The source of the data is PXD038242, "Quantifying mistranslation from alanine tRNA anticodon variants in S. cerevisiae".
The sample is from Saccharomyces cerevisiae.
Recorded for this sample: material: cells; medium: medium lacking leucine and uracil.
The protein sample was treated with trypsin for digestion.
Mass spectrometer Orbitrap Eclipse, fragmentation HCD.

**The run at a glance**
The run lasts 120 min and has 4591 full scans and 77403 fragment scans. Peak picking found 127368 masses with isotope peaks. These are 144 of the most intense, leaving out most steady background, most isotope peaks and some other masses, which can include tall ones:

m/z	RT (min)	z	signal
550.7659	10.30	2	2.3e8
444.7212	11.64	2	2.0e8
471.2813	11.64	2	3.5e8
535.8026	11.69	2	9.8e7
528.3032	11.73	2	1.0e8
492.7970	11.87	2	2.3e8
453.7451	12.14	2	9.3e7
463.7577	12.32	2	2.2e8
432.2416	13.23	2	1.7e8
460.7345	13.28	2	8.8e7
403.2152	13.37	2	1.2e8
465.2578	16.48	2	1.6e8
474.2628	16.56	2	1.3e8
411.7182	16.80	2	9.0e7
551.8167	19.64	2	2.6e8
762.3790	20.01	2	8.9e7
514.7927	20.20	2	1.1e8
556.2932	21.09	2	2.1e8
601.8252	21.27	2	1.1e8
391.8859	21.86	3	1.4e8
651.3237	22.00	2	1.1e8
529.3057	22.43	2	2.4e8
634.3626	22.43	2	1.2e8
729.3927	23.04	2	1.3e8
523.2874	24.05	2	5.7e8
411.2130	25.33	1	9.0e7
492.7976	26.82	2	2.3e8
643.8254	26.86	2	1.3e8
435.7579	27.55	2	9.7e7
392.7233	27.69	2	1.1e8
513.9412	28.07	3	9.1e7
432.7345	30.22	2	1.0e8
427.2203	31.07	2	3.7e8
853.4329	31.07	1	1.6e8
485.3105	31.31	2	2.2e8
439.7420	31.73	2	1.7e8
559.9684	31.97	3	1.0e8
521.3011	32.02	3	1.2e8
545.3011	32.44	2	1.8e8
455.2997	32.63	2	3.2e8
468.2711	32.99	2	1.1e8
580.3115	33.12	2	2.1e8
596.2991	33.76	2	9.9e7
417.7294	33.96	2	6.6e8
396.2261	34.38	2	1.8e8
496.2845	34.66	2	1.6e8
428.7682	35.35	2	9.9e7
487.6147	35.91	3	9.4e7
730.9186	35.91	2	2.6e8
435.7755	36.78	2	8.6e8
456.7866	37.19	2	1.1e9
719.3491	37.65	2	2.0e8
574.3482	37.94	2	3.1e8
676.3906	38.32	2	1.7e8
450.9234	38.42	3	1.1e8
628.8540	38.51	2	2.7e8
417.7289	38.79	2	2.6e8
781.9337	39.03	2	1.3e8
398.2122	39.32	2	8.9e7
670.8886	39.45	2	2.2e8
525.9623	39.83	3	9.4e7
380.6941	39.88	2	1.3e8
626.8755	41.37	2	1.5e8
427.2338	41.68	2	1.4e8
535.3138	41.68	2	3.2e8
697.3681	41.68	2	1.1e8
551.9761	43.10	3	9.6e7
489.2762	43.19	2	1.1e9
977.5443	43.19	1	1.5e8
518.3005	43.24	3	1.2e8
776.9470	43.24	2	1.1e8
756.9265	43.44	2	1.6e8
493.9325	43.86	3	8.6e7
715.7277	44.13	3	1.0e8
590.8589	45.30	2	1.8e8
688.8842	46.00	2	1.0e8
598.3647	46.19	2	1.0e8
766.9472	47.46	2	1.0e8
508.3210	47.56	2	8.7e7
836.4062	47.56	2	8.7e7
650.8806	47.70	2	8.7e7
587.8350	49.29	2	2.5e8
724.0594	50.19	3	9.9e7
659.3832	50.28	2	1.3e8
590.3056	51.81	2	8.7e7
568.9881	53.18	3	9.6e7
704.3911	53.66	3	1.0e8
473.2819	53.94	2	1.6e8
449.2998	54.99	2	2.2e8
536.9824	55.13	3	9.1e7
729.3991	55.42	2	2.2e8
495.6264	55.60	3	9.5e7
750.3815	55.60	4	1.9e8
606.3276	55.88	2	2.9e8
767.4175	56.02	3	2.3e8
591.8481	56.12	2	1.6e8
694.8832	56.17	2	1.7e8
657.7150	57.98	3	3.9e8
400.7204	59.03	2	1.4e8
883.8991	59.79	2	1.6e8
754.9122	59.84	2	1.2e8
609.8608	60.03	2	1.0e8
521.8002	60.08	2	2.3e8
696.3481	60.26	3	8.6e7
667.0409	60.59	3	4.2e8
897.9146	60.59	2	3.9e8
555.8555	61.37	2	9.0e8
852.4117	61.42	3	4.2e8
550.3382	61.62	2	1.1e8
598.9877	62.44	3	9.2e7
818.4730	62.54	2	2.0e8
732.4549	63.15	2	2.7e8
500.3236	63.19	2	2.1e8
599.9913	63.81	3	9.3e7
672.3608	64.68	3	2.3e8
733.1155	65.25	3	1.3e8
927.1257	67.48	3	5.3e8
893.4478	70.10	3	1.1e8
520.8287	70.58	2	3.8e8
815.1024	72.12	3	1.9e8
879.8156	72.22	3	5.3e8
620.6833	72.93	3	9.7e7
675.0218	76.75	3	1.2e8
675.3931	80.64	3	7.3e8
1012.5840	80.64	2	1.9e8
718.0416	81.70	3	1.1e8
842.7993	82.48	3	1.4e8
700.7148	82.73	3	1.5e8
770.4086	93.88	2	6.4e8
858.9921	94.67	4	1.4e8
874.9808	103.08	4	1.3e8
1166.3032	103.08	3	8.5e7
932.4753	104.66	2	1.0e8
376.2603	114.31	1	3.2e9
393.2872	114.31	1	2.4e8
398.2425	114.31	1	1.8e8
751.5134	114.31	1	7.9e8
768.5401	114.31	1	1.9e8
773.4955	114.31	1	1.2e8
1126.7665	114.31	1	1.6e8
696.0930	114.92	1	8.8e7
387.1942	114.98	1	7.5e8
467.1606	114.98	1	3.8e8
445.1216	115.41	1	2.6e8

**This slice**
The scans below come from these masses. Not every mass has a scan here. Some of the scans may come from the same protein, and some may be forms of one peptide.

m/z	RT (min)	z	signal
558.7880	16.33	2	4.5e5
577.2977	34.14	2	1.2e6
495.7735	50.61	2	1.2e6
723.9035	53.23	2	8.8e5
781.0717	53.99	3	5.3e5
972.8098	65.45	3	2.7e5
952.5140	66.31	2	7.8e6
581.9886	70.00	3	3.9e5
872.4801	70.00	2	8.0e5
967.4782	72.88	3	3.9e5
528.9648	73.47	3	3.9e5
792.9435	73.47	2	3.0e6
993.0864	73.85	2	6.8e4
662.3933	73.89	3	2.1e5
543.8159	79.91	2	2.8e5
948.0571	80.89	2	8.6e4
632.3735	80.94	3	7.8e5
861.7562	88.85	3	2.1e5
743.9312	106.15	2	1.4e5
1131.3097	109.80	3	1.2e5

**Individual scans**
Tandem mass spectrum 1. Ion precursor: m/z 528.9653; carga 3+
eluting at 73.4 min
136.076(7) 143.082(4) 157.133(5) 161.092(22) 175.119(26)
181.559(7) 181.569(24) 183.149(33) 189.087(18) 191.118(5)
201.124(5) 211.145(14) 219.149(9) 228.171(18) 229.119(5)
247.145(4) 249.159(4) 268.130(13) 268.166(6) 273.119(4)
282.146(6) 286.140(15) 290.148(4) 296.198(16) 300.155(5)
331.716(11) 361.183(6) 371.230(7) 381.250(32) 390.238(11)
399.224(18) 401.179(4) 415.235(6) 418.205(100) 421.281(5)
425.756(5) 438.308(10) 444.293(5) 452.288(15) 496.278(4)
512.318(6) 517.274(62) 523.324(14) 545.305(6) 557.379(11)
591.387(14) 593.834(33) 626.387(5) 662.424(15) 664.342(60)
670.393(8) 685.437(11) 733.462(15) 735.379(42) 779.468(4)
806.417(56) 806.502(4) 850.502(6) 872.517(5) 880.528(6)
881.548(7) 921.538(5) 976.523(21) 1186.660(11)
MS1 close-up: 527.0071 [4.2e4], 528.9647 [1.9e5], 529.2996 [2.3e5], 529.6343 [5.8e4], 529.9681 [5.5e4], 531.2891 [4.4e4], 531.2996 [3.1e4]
Ions assigned:
175.119 y1
290.148 y2
361.183 y3
418.205 y4
517.274 y5
664.342 y6
735.379 y7
806.417 y8
976.523 y9
545.305 y10²⁺
1186.660 y11
593.834 y11²⁺
189.087 b2
286.140 b3
399.224 b4
496.278 b5
779.468 b7
390.238 b7²⁺
850.502 b8
425.756 b8²⁺
921.538 b9
273.119 y2-NH3
401.179 y4-NH3
268.130 b3-H2O
161.092 a2
371.230 a4
143.082 internal AA
183.149 internal PI-CO
211.145 internal PI
219.149 internal FV-CO
247.145 internal FV
381.250 internal PIK[Acetyl]
421.281 internal PIPI
452.288 internal PIK[Acetyl]A
523.324 internal PIK[Acetyl]AA
591.387 internal PIPIK[Acetyl]
662.424 internal PIPIK[Acetyl]A
670.393 internal PIK[Acetyl]AAF
Possible peptides:
* TSPIPIK[Acetyl]AAFVGADR (99%)
Protein: Methylthioribose-1-phosphate isomerase (MRI1, Q06489)

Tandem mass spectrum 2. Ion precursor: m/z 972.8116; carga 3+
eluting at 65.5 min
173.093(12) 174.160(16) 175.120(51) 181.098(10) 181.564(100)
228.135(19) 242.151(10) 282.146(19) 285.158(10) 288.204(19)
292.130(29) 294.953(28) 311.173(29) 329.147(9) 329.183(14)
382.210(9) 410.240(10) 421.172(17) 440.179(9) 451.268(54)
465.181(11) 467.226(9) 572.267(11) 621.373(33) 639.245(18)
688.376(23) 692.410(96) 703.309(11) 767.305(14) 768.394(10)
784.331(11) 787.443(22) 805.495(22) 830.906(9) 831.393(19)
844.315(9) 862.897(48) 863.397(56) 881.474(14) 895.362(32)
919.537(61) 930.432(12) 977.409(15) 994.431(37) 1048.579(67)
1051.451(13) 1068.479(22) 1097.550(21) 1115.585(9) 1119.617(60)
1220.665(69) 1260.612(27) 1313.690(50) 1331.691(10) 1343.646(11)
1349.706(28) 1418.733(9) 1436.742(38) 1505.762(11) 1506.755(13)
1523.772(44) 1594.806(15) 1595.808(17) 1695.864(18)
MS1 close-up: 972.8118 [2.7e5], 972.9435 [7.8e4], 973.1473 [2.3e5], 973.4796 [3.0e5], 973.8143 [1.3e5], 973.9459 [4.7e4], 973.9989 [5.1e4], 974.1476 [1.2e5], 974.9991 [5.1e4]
Ions assigned:
175.120 y1
288.204 y2
451.268 y3
621.373 y4
692.410 y5
805.495 y6
919.537 y7
1048.579 y8
1119.617 y9
1220.665 y10
1349.706 y11
1436.742 y12
1523.772 y13
1594.806 y14
1695.864 y15
292.130 b2
421.172 b3
639.245 b5
767.305 b6
895.362 b7
994.431 b8
1051.451 b9
1331.691 y11-H2O
1418.733 y12-H2O
1505.762 y13-H2O
1506.755 y13-NH3
703.309 b6-CH4SO
930.432 b8-CH4SO
977.409 b8-NH3
173.093 internal TA
228.135 internal QV
242.151 internal AK[Acetyl]
285.158 internal QVG
311.173 internal GK[Acetyl]T-H2O
329.147 internal QEA
329.183 internal GK[Acetyl]T
1595.808 y14+i
Possible peptides:
* YQEAM[Oxidation]QQVGK[Acetyl]TASSETAENIAK[Acetyl]YIR (90%)
Protein: GPN-loop GTPase 1 (NPA3, P47122)

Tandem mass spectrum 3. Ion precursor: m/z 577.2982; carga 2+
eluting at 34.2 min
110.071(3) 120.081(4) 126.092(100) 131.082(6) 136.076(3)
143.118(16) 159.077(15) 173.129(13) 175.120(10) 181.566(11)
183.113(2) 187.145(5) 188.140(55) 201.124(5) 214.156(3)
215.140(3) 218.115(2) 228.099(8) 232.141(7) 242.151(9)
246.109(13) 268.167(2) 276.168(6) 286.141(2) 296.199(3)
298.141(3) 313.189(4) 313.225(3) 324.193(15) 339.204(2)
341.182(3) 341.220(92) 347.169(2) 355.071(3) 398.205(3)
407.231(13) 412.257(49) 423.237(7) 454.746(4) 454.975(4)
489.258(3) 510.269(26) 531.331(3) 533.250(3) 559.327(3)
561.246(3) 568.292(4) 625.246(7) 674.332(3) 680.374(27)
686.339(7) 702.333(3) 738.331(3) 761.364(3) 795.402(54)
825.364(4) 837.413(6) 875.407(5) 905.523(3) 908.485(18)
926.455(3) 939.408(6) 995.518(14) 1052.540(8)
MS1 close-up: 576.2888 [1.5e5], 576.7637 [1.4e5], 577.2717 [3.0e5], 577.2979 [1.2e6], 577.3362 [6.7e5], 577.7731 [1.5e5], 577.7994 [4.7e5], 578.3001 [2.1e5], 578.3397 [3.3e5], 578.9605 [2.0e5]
Ions assigned:
175.120 y1
276.168 y2
423.237 y3
510.269 y4
680.374 y5
795.402 y6
398.205 y6²⁺
908.485 y7
454.746 y7²⁺
995.518 y8
1052.540 y9
159.077 b2
246.109 b3
489.258 y8-H2O²⁺
228.099 b3-H2O
341.182 b4-H2O
131.082 a2
218.115 a3
568.292 prec-H2O²⁺
120.081 immonium F
126.092 immonium K(ac)-NH3
143.118 immonium K(ac)
Possible peptides:
* TGSLDK[Acetyl]SFTR (99%)
Protein: Protein PBN1 (PBN1, P25580)

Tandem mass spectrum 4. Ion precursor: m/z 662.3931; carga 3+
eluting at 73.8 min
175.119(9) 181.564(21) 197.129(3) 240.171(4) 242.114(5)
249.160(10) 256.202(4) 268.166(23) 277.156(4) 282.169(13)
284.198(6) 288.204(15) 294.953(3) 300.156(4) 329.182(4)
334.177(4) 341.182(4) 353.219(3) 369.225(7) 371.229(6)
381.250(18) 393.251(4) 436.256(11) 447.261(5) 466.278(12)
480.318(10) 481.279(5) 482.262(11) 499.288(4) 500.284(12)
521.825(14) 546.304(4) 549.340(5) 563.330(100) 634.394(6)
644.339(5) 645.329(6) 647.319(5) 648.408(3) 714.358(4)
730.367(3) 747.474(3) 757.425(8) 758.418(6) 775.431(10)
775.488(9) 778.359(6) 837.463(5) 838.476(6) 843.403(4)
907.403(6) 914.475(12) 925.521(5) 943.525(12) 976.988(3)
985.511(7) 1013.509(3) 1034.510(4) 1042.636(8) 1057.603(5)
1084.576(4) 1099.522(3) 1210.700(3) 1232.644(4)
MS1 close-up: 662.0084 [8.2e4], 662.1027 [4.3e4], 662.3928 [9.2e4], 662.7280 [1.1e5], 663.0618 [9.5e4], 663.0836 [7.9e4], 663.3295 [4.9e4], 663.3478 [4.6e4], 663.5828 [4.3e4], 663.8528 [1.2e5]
Ions assigned:
175.119 y1
369.225 y3
466.278 y4
563.330 y5
282.169 y5²⁺
775.488 y7
1042.636 y9
521.825 y9²⁺
329.182 b3
499.288 b4
775.431 b6
943.525 b8
546.304 y5-NH3
481.279 b4-H2O
482.262 b4-NH3
644.339 b5-H2O
645.329 b5-NH3
757.425 b6-H2O
925.521 b8-H2O
197.129 internal VP
240.171 internal PK[Acetyl]-CO
249.160 internal YI-CO
256.202 internal LK[Acetyl]-CO
268.166 internal PK[Acetyl]
277.156 internal YI
284.198 internal LK[Acetyl]
334.177 internal K[Acetyl]Y
353.219 internal SLK[Acetyl]-H2O
371.229 internal SLK[Acetyl]
381.250 internal PK[Acetyl]L
436.256 internal PAPK[Acetyl]
447.261 internal LK[Acetyl]Y
480.318 internal PK[Acetyl]LV
549.340 internal PAPK[Acetyl]L
648.408 internal PAPK[Acetyl]LV
Possible peptides:
* QSLK[Acetyl]YIPAPK[Acetyl]LVPPPPR (90%)
Protein: Protein ZRG17 (ZRG17, P53735)

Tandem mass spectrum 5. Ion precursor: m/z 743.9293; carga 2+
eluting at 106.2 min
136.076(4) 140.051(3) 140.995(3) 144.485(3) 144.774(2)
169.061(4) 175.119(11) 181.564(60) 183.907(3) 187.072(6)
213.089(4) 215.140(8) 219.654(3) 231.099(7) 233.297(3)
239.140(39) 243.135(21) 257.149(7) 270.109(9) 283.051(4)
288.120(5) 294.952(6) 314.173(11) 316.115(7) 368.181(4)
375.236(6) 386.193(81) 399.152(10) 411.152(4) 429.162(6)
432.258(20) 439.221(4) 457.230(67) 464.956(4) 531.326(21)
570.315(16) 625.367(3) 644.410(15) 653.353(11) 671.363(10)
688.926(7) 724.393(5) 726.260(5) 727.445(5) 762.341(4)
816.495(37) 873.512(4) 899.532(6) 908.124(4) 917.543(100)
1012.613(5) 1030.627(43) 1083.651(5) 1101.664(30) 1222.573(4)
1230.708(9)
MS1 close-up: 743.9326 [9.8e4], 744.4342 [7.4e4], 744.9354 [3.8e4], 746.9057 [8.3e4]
Ions assigned:
175.119 y1
375.236 y3
432.258 y4
531.326 y5
644.410 y6
816.495 y8
917.543 y9
1030.627 y10
1101.664 y11
1230.708 y12
257.149 b2
386.193 b3
457.230 b4
570.315 b5
671.363 b6
727.445 y7-H2O
899.532 y9-H2O
1012.613 y10-H2O
1083.651 y11-H2O
239.140 b2-H2O
368.181 b3-H2O
439.221 b4-H2O
653.353 b6-H2O
724.393 b7-H2O
215.140 internal IT
243.135 internal LE
314.173 internal LEA
Possible peptides:
* [Acetyl]-TLEAITATLVGTVR (90%)
Protein: Exosome complex component CSL4 (CSL4, P53859)

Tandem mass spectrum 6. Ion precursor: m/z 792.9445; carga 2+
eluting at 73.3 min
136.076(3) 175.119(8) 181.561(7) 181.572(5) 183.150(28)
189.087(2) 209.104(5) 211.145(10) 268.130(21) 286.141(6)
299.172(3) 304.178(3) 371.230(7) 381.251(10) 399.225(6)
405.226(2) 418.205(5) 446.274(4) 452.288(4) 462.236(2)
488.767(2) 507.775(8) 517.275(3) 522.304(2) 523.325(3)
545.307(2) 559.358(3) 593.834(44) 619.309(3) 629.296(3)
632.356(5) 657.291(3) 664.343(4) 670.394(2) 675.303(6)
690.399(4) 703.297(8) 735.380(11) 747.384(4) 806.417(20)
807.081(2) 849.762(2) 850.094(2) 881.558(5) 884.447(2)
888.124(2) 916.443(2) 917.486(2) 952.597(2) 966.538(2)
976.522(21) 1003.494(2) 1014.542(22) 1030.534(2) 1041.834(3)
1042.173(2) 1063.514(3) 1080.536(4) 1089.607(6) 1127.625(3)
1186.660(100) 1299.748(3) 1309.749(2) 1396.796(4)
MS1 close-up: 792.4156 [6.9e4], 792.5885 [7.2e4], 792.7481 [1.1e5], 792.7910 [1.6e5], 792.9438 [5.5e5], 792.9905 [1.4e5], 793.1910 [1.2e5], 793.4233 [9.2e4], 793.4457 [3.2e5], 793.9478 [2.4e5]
The same neutral mass as scan 1, at another charge and at about the same time. Shared peaks include scan 1's y5, y6, y7, y8, y9, y10²⁺, y11 and y11²⁺.
Ions assigned:
175.119 y1
418.205 y4
517.275 y5
664.343 y6
735.380 y7
806.417 y8
976.522 y9
488.767 y9²⁺
1089.607 y10
545.307 y10²⁺
1186.660 y11
593.834 y11²⁺
1299.748 y12
1396.796 y13
189.087 b2
286.141 b3
399.225 b4
268.130 b3-H2O
371.230 a4
183.150 internal PI-CO
211.145 internal PI
381.251 internal PIK[Acetyl]
452.288 internal PIK[Acetyl]A
523.325 internal PIK[Acetyl]AA
670.394 internal PIK[Acetyl]AAF
Possible peptides:
* TSPIPIK[Acetyl]AAFVGADR (99%)
Protein: Methylthioribose-1-phosphate isomerase (MRI1, Q06489)

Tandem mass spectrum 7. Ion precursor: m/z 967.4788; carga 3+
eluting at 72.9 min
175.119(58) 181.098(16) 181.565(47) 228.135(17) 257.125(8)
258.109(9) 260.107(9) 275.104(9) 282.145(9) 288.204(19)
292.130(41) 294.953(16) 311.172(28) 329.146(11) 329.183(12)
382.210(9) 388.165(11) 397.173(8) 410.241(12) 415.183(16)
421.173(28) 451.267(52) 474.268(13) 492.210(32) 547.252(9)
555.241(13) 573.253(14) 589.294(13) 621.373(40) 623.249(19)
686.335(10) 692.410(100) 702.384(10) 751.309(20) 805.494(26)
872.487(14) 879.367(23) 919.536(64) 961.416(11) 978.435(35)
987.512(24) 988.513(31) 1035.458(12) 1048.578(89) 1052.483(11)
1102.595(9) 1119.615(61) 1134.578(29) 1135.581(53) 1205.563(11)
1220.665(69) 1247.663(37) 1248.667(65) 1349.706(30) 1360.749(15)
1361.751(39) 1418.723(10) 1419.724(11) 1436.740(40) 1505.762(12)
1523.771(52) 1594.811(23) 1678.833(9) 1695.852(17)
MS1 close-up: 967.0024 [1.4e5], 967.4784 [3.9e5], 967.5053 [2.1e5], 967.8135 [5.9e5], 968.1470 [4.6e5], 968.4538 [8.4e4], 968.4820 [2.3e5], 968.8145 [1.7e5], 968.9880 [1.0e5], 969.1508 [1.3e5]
Compared with scan 2, this peptide measures about 16.00 Da lighter. Shared peaks include that scan's y8, y9, y10, y11, y12, y13, y14 and y15. Moved by the same mass: scan 2's b5 to 623.249, b6 to 751.309, b7 to 879.367, b8 to 978.435, b9 to 1035.458.
Ions assigned:
175.119 y1
288.204 y2
451.267 y3
621.373 y4
692.410 y5
805.494 y6
919.536 y7
1048.578 y8
1119.615 y9
1220.665 y10
1349.706 y11
1436.740 y12
1523.771 y13
1594.811 y14
1695.852 y15
292.130 b2
421.173 b3
492.210 b4
623.249 b5
751.309 b6
879.367 b7
978.435 b8
1035.458 b9
1205.563 b10
1102.595 y9-NH3
1418.723 y12-H2O
1419.724 y12-NH3
1505.762 y13-H2O
1678.833 y15-NH3
275.104 b2-NH3
961.416 b8-NH3
228.135 internal QV
257.125 internal QQ
258.109 internal QE
260.107 internal MQ
311.172 internal GK[Acetyl]T-H2O
329.146 internal QEA
329.183 internal GK[Acetyl]T
388.165 internal MQQ
Possible peptides:
* YQEAMQQVGK[Acetyl]TASSETAENIAK[Acetyl]YIR (90%)
Protein: GPN-loop GTPase 1 (NPA3, P47122)

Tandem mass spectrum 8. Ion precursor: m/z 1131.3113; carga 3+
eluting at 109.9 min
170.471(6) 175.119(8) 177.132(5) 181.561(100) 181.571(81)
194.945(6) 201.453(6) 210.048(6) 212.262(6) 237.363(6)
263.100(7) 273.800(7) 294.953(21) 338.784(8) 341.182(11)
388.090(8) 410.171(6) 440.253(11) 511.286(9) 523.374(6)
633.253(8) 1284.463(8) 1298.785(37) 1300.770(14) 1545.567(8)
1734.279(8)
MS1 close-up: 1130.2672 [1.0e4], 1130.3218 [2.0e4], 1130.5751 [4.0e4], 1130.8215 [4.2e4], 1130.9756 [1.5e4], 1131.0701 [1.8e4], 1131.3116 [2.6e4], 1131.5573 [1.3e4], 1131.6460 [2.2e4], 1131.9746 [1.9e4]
Ions assigned: none
Possible peptides: unknown

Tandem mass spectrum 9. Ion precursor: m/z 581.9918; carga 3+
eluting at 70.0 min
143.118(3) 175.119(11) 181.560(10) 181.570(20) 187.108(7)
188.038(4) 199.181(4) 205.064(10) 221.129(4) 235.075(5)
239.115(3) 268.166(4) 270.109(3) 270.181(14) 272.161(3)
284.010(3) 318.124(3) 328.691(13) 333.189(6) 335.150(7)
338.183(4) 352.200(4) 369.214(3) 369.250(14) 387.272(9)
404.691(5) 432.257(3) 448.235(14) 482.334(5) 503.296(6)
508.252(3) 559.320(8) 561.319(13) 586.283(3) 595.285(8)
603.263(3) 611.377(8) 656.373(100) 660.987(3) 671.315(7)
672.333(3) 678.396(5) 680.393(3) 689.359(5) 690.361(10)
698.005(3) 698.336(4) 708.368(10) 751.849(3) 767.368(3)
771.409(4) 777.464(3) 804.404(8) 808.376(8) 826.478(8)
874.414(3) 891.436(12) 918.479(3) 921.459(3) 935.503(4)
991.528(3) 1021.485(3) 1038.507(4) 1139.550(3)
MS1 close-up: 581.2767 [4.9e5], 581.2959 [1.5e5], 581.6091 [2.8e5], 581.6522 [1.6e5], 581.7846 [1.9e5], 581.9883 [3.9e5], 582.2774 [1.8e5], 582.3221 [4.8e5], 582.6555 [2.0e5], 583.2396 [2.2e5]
Ions assigned:
175.119 y1
387.272 y3
559.320 y5
656.373 y6
328.691 y6²⁺
826.478 y7
270.181 b2
369.250 b3
482.334 b4
611.377 b5
771.409 b6
918.479 b7
268.166 internal K[Acetyl]P
270.109 internal PGD
143.118 immonium K(ac)
Possible peptides:
* VK[Acetyl]VIEC[Carbamidomethyl]FK[Acetyl]PGDIVR (85%)
Protein: Exosome complex component CSL4 (CSL4, P53859)

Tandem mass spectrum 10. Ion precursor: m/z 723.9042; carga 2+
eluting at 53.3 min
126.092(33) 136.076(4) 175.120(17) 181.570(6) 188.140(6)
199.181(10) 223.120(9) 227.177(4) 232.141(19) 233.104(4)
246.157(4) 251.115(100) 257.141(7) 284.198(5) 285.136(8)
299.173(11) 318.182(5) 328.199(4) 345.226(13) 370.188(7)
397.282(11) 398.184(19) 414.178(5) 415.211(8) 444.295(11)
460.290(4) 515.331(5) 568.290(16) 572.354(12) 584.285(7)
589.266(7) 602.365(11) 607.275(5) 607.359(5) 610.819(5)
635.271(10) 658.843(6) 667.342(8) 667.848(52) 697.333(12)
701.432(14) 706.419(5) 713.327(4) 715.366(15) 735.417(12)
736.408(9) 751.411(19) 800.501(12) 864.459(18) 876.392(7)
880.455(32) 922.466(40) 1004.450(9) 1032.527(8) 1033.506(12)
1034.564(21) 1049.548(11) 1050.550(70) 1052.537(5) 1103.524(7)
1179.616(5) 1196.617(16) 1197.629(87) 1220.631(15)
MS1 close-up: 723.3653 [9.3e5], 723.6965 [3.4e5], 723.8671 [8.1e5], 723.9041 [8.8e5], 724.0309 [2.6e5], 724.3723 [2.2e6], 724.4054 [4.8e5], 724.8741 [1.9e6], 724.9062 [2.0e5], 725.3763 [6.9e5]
Ions assigned:
175.120 y1
246.157 y2
460.290 y4
607.359 y5
736.408 y6
922.466 y8
1220.631 y10
610.819 y10²⁺
227.177 b2
397.282 b3
1033.506 y9-NH3
658.843 y11-NH3²⁺
199.181 a2
126.092 immonium K(ac)-NH3
Possible peptides:
* LLK[Acetyl]QGEEFTIAR (99%)
Protein: Protein PBN1 (PBN1, P25580)

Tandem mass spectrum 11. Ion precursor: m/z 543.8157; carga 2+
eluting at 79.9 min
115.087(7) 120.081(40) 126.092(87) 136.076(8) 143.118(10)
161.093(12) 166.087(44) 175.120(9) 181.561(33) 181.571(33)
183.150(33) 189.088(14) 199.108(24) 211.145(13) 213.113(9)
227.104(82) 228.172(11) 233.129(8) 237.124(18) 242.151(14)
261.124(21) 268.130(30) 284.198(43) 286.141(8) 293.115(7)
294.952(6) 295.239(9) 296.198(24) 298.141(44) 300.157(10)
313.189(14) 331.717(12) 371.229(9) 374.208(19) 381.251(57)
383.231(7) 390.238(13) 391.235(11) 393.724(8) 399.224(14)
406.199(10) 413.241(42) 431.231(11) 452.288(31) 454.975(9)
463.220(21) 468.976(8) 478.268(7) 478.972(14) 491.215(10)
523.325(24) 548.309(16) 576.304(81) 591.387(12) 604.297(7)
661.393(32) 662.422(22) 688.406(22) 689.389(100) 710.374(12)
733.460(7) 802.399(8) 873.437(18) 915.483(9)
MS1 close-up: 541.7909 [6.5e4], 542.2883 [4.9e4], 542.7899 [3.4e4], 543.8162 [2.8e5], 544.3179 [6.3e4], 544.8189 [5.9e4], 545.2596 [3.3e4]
Relative to scan 1, the neutral mass is about 498.26 Da lighter. Shared peaks include that scan's b2, b3, b4 and b7²⁺. Moved by the same mass: scan 1's y6 to 166.087 (y1 here), y7 to 237.124 (y2 here), y9 to 478.268 (y4 here), y11 to 688.406 (y6 here).
Ions assigned:
166.087 y1
237.124 y2
478.268 y4
688.406 y6
189.088 b2
286.141 b3
399.224 b4
390.238 b7²⁺
268.130 b3-H2O
161.093 a2
371.229 a4
120.081 immonium F
126.092 immonium K(ac)-NH3
143.118 immonium K(ac)
Possible peptides:
* TSPIPIK[Acetyl]AAF (99%)
Protein: Methylthioribose-1-phosphate isomerase (MRI1, Q06489)

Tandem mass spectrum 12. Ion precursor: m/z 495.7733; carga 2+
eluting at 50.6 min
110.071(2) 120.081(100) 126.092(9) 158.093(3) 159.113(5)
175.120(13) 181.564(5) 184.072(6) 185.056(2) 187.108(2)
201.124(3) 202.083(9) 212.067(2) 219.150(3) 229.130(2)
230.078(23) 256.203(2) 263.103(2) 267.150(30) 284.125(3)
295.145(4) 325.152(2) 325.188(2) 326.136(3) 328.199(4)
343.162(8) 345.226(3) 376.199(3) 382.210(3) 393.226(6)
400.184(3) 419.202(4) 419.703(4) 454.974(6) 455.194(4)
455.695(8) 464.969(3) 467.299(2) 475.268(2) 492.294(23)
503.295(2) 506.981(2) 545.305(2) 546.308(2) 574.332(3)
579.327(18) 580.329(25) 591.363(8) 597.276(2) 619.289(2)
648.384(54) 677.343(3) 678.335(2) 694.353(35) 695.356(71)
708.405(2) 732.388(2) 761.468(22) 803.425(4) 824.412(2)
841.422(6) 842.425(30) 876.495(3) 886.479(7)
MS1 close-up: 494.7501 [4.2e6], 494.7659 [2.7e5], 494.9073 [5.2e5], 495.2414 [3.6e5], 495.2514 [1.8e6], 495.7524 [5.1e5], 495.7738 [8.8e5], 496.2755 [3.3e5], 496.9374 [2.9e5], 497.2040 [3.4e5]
Ions assigned:
175.120 y1
393.226 y3
492.294 y4
591.363 y5
648.384 y6
761.468 y7
876.495 y8
230.078 b2
343.162 b3
400.184 b4
158.093 y1-NH3
229.130 y2-NH3
376.199 y3-NH3
475.268 y4-NH3
574.332 y5-NH3
212.067 b2-H2O
325.152 b3-H2O
326.136 b3-NH3
202.083 a2
120.081 immonium F
Possible peptides:
* NDLGVVFAR (99%)
Protein: Exosome complex component CSL4 (CSL4, P53859)

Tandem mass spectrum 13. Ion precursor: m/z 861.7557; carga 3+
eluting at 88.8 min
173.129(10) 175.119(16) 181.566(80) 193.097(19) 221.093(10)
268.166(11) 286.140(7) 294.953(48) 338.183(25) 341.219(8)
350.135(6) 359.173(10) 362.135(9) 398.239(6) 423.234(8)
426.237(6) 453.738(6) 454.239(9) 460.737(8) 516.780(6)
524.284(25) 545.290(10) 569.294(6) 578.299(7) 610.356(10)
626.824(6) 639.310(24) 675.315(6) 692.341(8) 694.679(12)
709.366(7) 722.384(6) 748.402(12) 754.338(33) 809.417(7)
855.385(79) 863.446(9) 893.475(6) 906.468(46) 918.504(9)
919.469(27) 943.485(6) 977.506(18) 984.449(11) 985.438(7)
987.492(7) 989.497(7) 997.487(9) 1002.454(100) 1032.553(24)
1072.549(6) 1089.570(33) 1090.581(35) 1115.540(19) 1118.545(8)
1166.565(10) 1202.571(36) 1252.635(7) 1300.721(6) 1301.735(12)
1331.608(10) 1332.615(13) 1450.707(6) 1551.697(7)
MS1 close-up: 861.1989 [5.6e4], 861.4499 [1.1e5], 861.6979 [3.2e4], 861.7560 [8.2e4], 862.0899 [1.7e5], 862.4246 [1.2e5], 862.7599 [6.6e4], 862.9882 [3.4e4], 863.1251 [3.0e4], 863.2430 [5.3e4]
Ions assigned:
175.119 y1
423.234 y3
524.284 y4
639.310 y5
754.338 y6
855.385 y7
1002.454 y8
1115.540 y9
1202.571 y10
1331.608 y11
1551.697 y13
359.173 b3
692.341 b5
919.469 b7
1032.553 b8
516.780 b8²⁺
1089.570 b9
545.290 b9²⁺
1252.635 b10
626.824 b10²⁺
984.449 y8-H2O
675.315 b5-NH3
1072.549 b9-NH3
1450.707 b12-H2O
193.097 internal GY-CO
221.093 internal GY
341.219 internal K[Acetyl]K[Acetyl]
350.135 internal GYE
398.239 internal K[Acetyl]K[Acetyl]G
578.299 internal PFYK[Acetyl]
748.402 internal PFYK[Acetyl]K[Acetyl]
1090.581 b9+i
1332.615 y11+i
Possible peptides:
* NPFYK[Acetyl]K[Acetyl]GLGYESLFTDDTTFR (80%)
Protein: Protein PBN1 (PBN1, P25580), if the peptide is right

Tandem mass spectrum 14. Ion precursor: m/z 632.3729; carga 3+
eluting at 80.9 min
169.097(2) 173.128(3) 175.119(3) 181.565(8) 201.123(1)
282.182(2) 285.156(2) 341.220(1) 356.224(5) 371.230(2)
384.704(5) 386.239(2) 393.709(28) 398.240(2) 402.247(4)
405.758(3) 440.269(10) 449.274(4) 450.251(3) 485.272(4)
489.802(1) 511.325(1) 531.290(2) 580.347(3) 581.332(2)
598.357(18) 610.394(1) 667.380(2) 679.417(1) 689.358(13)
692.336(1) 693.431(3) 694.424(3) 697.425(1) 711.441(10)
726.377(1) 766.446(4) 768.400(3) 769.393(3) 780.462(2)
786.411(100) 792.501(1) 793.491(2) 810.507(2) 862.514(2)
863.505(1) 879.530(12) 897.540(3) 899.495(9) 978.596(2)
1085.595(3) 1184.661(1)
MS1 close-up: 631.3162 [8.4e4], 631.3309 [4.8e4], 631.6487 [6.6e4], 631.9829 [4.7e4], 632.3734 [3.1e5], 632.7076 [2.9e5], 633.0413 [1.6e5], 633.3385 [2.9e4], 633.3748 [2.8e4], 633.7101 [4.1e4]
Ions assigned:
175.119 y1
402.247 y3
531.290 y4
689.358 y6
786.411 y7
393.709 y7²⁺
899.495 y8
450.251 y8²⁺
1085.595 y10
1184.661 y11
201.123 b2
371.230 b3
485.272 b4
598.357 b5
711.441 b6
356.224 b6²⁺
810.507 b7
405.758 b7²⁺
897.540 b8
449.274 b8²⁺
768.400 y7-H2O
384.704 y7-H2O²⁺
580.347 b5-H2O
581.332 b5-NH3
693.431 b6-H2O
792.501 b7-H2O
879.530 b8-H2O
440.269 b8-H2O²⁺
978.596 b9-H2O
489.802 b9-H2O²⁺
173.128 a2
285.156 internal K[Acetyl]N
341.220 internal NIL
398.240 internal K[Acetyl]NI
511.325 internal K[Acetyl]NIL
Possible peptides:
* TVK[Acetyl]NILVSVLPGTEK[Acetyl]GR (85%)
Protein: Exosome complex component CSL4 (CSL4, P53859)

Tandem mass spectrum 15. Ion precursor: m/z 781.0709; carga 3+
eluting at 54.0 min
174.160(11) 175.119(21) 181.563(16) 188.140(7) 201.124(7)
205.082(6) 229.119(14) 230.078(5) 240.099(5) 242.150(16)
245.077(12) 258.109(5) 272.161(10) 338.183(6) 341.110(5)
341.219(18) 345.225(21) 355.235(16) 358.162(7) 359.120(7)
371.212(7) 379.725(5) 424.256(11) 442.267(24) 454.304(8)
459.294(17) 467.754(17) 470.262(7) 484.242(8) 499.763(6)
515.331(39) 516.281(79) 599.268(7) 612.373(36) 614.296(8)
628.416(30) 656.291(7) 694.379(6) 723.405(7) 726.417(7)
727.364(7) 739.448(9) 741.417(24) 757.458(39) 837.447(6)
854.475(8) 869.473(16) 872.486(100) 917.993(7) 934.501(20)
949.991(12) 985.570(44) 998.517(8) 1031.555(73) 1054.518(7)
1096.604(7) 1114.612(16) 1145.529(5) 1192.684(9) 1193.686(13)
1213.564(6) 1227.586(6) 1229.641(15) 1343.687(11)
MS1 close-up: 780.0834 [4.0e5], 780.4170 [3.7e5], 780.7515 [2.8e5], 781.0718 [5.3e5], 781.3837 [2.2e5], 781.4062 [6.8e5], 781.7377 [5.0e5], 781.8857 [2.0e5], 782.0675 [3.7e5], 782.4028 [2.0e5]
Ions assigned: none
Possible peptides: no confident match

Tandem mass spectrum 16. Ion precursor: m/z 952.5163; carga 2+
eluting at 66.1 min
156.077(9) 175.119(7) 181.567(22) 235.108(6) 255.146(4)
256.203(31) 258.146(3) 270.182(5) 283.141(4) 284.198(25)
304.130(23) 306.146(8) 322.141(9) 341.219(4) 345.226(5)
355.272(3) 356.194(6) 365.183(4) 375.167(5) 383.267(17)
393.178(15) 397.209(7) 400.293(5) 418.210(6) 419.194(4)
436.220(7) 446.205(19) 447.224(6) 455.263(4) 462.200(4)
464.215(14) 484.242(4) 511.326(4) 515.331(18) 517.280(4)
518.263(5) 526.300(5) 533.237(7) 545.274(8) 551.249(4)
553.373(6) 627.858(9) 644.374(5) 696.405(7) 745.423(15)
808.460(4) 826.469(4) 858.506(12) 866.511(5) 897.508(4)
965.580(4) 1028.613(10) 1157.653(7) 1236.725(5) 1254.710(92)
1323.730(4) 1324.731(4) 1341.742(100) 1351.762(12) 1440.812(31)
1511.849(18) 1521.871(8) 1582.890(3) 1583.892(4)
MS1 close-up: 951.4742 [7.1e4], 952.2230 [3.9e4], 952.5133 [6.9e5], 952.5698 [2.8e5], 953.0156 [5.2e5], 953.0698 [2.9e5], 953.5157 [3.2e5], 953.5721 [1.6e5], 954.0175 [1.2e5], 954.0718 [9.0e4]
Ions assigned: none
Possible peptides: none found

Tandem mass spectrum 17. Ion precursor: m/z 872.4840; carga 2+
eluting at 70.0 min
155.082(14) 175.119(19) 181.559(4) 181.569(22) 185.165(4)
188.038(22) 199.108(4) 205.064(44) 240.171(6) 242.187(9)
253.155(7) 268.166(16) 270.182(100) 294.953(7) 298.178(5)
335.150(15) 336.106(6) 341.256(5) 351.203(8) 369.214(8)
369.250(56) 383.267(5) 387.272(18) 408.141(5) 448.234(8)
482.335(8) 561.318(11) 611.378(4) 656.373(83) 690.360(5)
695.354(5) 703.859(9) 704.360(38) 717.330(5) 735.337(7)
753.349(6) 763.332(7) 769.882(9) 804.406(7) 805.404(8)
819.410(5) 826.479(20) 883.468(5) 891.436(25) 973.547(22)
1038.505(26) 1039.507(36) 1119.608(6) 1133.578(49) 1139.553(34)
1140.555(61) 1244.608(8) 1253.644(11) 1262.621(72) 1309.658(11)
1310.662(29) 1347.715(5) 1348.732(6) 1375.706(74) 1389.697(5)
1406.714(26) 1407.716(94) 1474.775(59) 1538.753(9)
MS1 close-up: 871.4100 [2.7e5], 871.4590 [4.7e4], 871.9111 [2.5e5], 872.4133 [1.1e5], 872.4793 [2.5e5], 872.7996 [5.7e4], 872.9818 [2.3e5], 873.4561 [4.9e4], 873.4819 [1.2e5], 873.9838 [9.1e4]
Same neutral mass as scan 9, in a different charge state and at about the same time. Shared peaks include scan 9's b2, b3, b4, b5, y1, y3, y6 and y7.
Ions assigned:
175.119 y1
387.272 y3
656.373 y6
826.479 y7
973.547 y8
1133.578 y9
1262.621 y10
1375.706 y11
1474.775 y12
270.182 b2
369.250 b3
482.335 b4
611.378 b5
1244.608 y10-H2O
253.155 b2-NH3
242.187 a2
341.256 a3
155.082 internal PG
240.171 internal K[Acetyl]P-CO
268.166 internal K[Acetyl]P
383.267 internal K[Acetyl]VI
Possible peptides:
* VK[Acetyl]VIEC[Carbamidomethyl]FK[Acetyl]PGDIVR (90%)
Protein: Exosome complex component CSL4 (CSL4, P53859)

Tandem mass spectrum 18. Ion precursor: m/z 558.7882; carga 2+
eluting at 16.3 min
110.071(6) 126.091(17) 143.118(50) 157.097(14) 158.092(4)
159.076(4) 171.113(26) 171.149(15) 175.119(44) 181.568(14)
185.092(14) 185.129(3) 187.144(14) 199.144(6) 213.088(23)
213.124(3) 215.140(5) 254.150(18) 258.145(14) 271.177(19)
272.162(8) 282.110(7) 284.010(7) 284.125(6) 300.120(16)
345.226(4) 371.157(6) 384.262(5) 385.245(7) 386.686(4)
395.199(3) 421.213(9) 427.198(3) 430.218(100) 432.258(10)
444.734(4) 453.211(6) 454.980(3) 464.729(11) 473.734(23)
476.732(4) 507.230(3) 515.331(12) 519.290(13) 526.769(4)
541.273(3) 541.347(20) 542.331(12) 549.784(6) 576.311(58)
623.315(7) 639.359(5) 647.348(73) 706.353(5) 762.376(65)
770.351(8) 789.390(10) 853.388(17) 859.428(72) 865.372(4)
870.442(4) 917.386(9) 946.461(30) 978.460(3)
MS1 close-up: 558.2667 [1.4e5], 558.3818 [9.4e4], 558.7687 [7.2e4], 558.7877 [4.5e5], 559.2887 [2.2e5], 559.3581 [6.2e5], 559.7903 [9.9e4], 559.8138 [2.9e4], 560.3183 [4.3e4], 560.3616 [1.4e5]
Ions assigned:
175.119 y1
345.226 y2
432.258 y3
519.290 y4
576.311 y5
647.348 y6
762.376 y7
859.428 y8
430.218 y8²⁺
946.461 y9
473.734 y9²⁺
171.113 b2
258.145 b3
158.092 y1-NH3
421.213 y8-H2O²⁺
464.729 y9-H2O²⁺
143.118 a2
549.784 prec-H2O²⁺
157.097 internal SP-CO
185.092 internal SP
213.088 internal PD
282.110 internal SPD-H2O
284.125 internal PDA
300.120 internal SPD
371.157 internal SPDA
126.091 immonium K(ac)-NH3
Possible peptides:
* GISPDAGSSK[Acetyl]R (99%)
Protein: Protein ZRG17 (ZRG17, P53735)

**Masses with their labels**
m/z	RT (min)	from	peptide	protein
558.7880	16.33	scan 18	GISPDAGSSK[Acetyl]R	ZRG17
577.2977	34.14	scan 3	TGSLDK[Acetyl]SFTR	PBN1
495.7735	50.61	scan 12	NDLGVVFAR	CSL4
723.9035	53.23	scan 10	LLK[Acetyl]QGEEFTIAR	PBN1
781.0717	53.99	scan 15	unknown	-
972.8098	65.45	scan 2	YQEAM[Oxidation]QQVGK[Acetyl]TASSETAENIAK[Acetyl]YIR	NPA3
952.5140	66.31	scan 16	unknown	-
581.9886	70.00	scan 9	VK[Acetyl]VIEC[Carbamidomethyl]FK[Acetyl]PGDIVR	CSL4
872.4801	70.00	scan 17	VK[Acetyl]VIEC[Carbamidomethyl]FK[Acetyl]PGDIVR	CSL4
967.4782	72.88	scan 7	YQEAMQQVGK[Acetyl]TASSETAENIAK[Acetyl]YIR	NPA3
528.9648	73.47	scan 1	TSPIPIK[Acetyl]AAFVGADR	MRI1
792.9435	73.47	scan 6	TSPIPIK[Acetyl]AAFVGADR	MRI1
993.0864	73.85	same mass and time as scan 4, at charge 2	QSLK[Acetyl]YIPAPK[Acetyl]LVPPPPR	ZRG17
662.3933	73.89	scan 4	QSLK[Acetyl]YIPAPK[Acetyl]LVPPPPR	ZRG17
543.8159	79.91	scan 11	TSPIPIK[Acetyl]AAF	MRI1
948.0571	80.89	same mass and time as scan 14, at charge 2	TVK[Acetyl]NILVSVLPGTEK[Acetyl]GR	CSL4
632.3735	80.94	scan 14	TVK[Acetyl]NILVSVLPGTEK[Acetyl]GR	CSL4
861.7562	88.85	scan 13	NPFYK[Acetyl]K[Acetyl]GLGYESLFTDDTTFR (uncertain)	PBN1, if the peptide is right
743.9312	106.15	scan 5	[Acetyl]-TLEAITATLVGTVR	CSL4
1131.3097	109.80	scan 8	unknown	-

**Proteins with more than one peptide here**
- Scans 1, 6 and 11: 2 peptides of Methylthioribose-1-phosphate isomerase (MRI1, Q06489). These scans cover residues 267-281 of its 411 residues.
- Scans 3 and 10: 2 peptides of Protein PBN1 (PBN1, P25580). These scans cover residues 47-56 and 146-157 of its 416 residues. Scan 13 may belong here too.
- Scans 4 and 18: 2 peptides of Protein ZRG17 (ZRG17, P53735). These scans cover residues 112-128 and 135-145 of its 605 residues.
- Scans 5, 9, 12, 14 and 17: 4 peptides of Exosome complex component CSL4 (CSL4, P53859). These scans cover residues 52-65, 102-118, 218-231 and 250-258 of its 292 residues.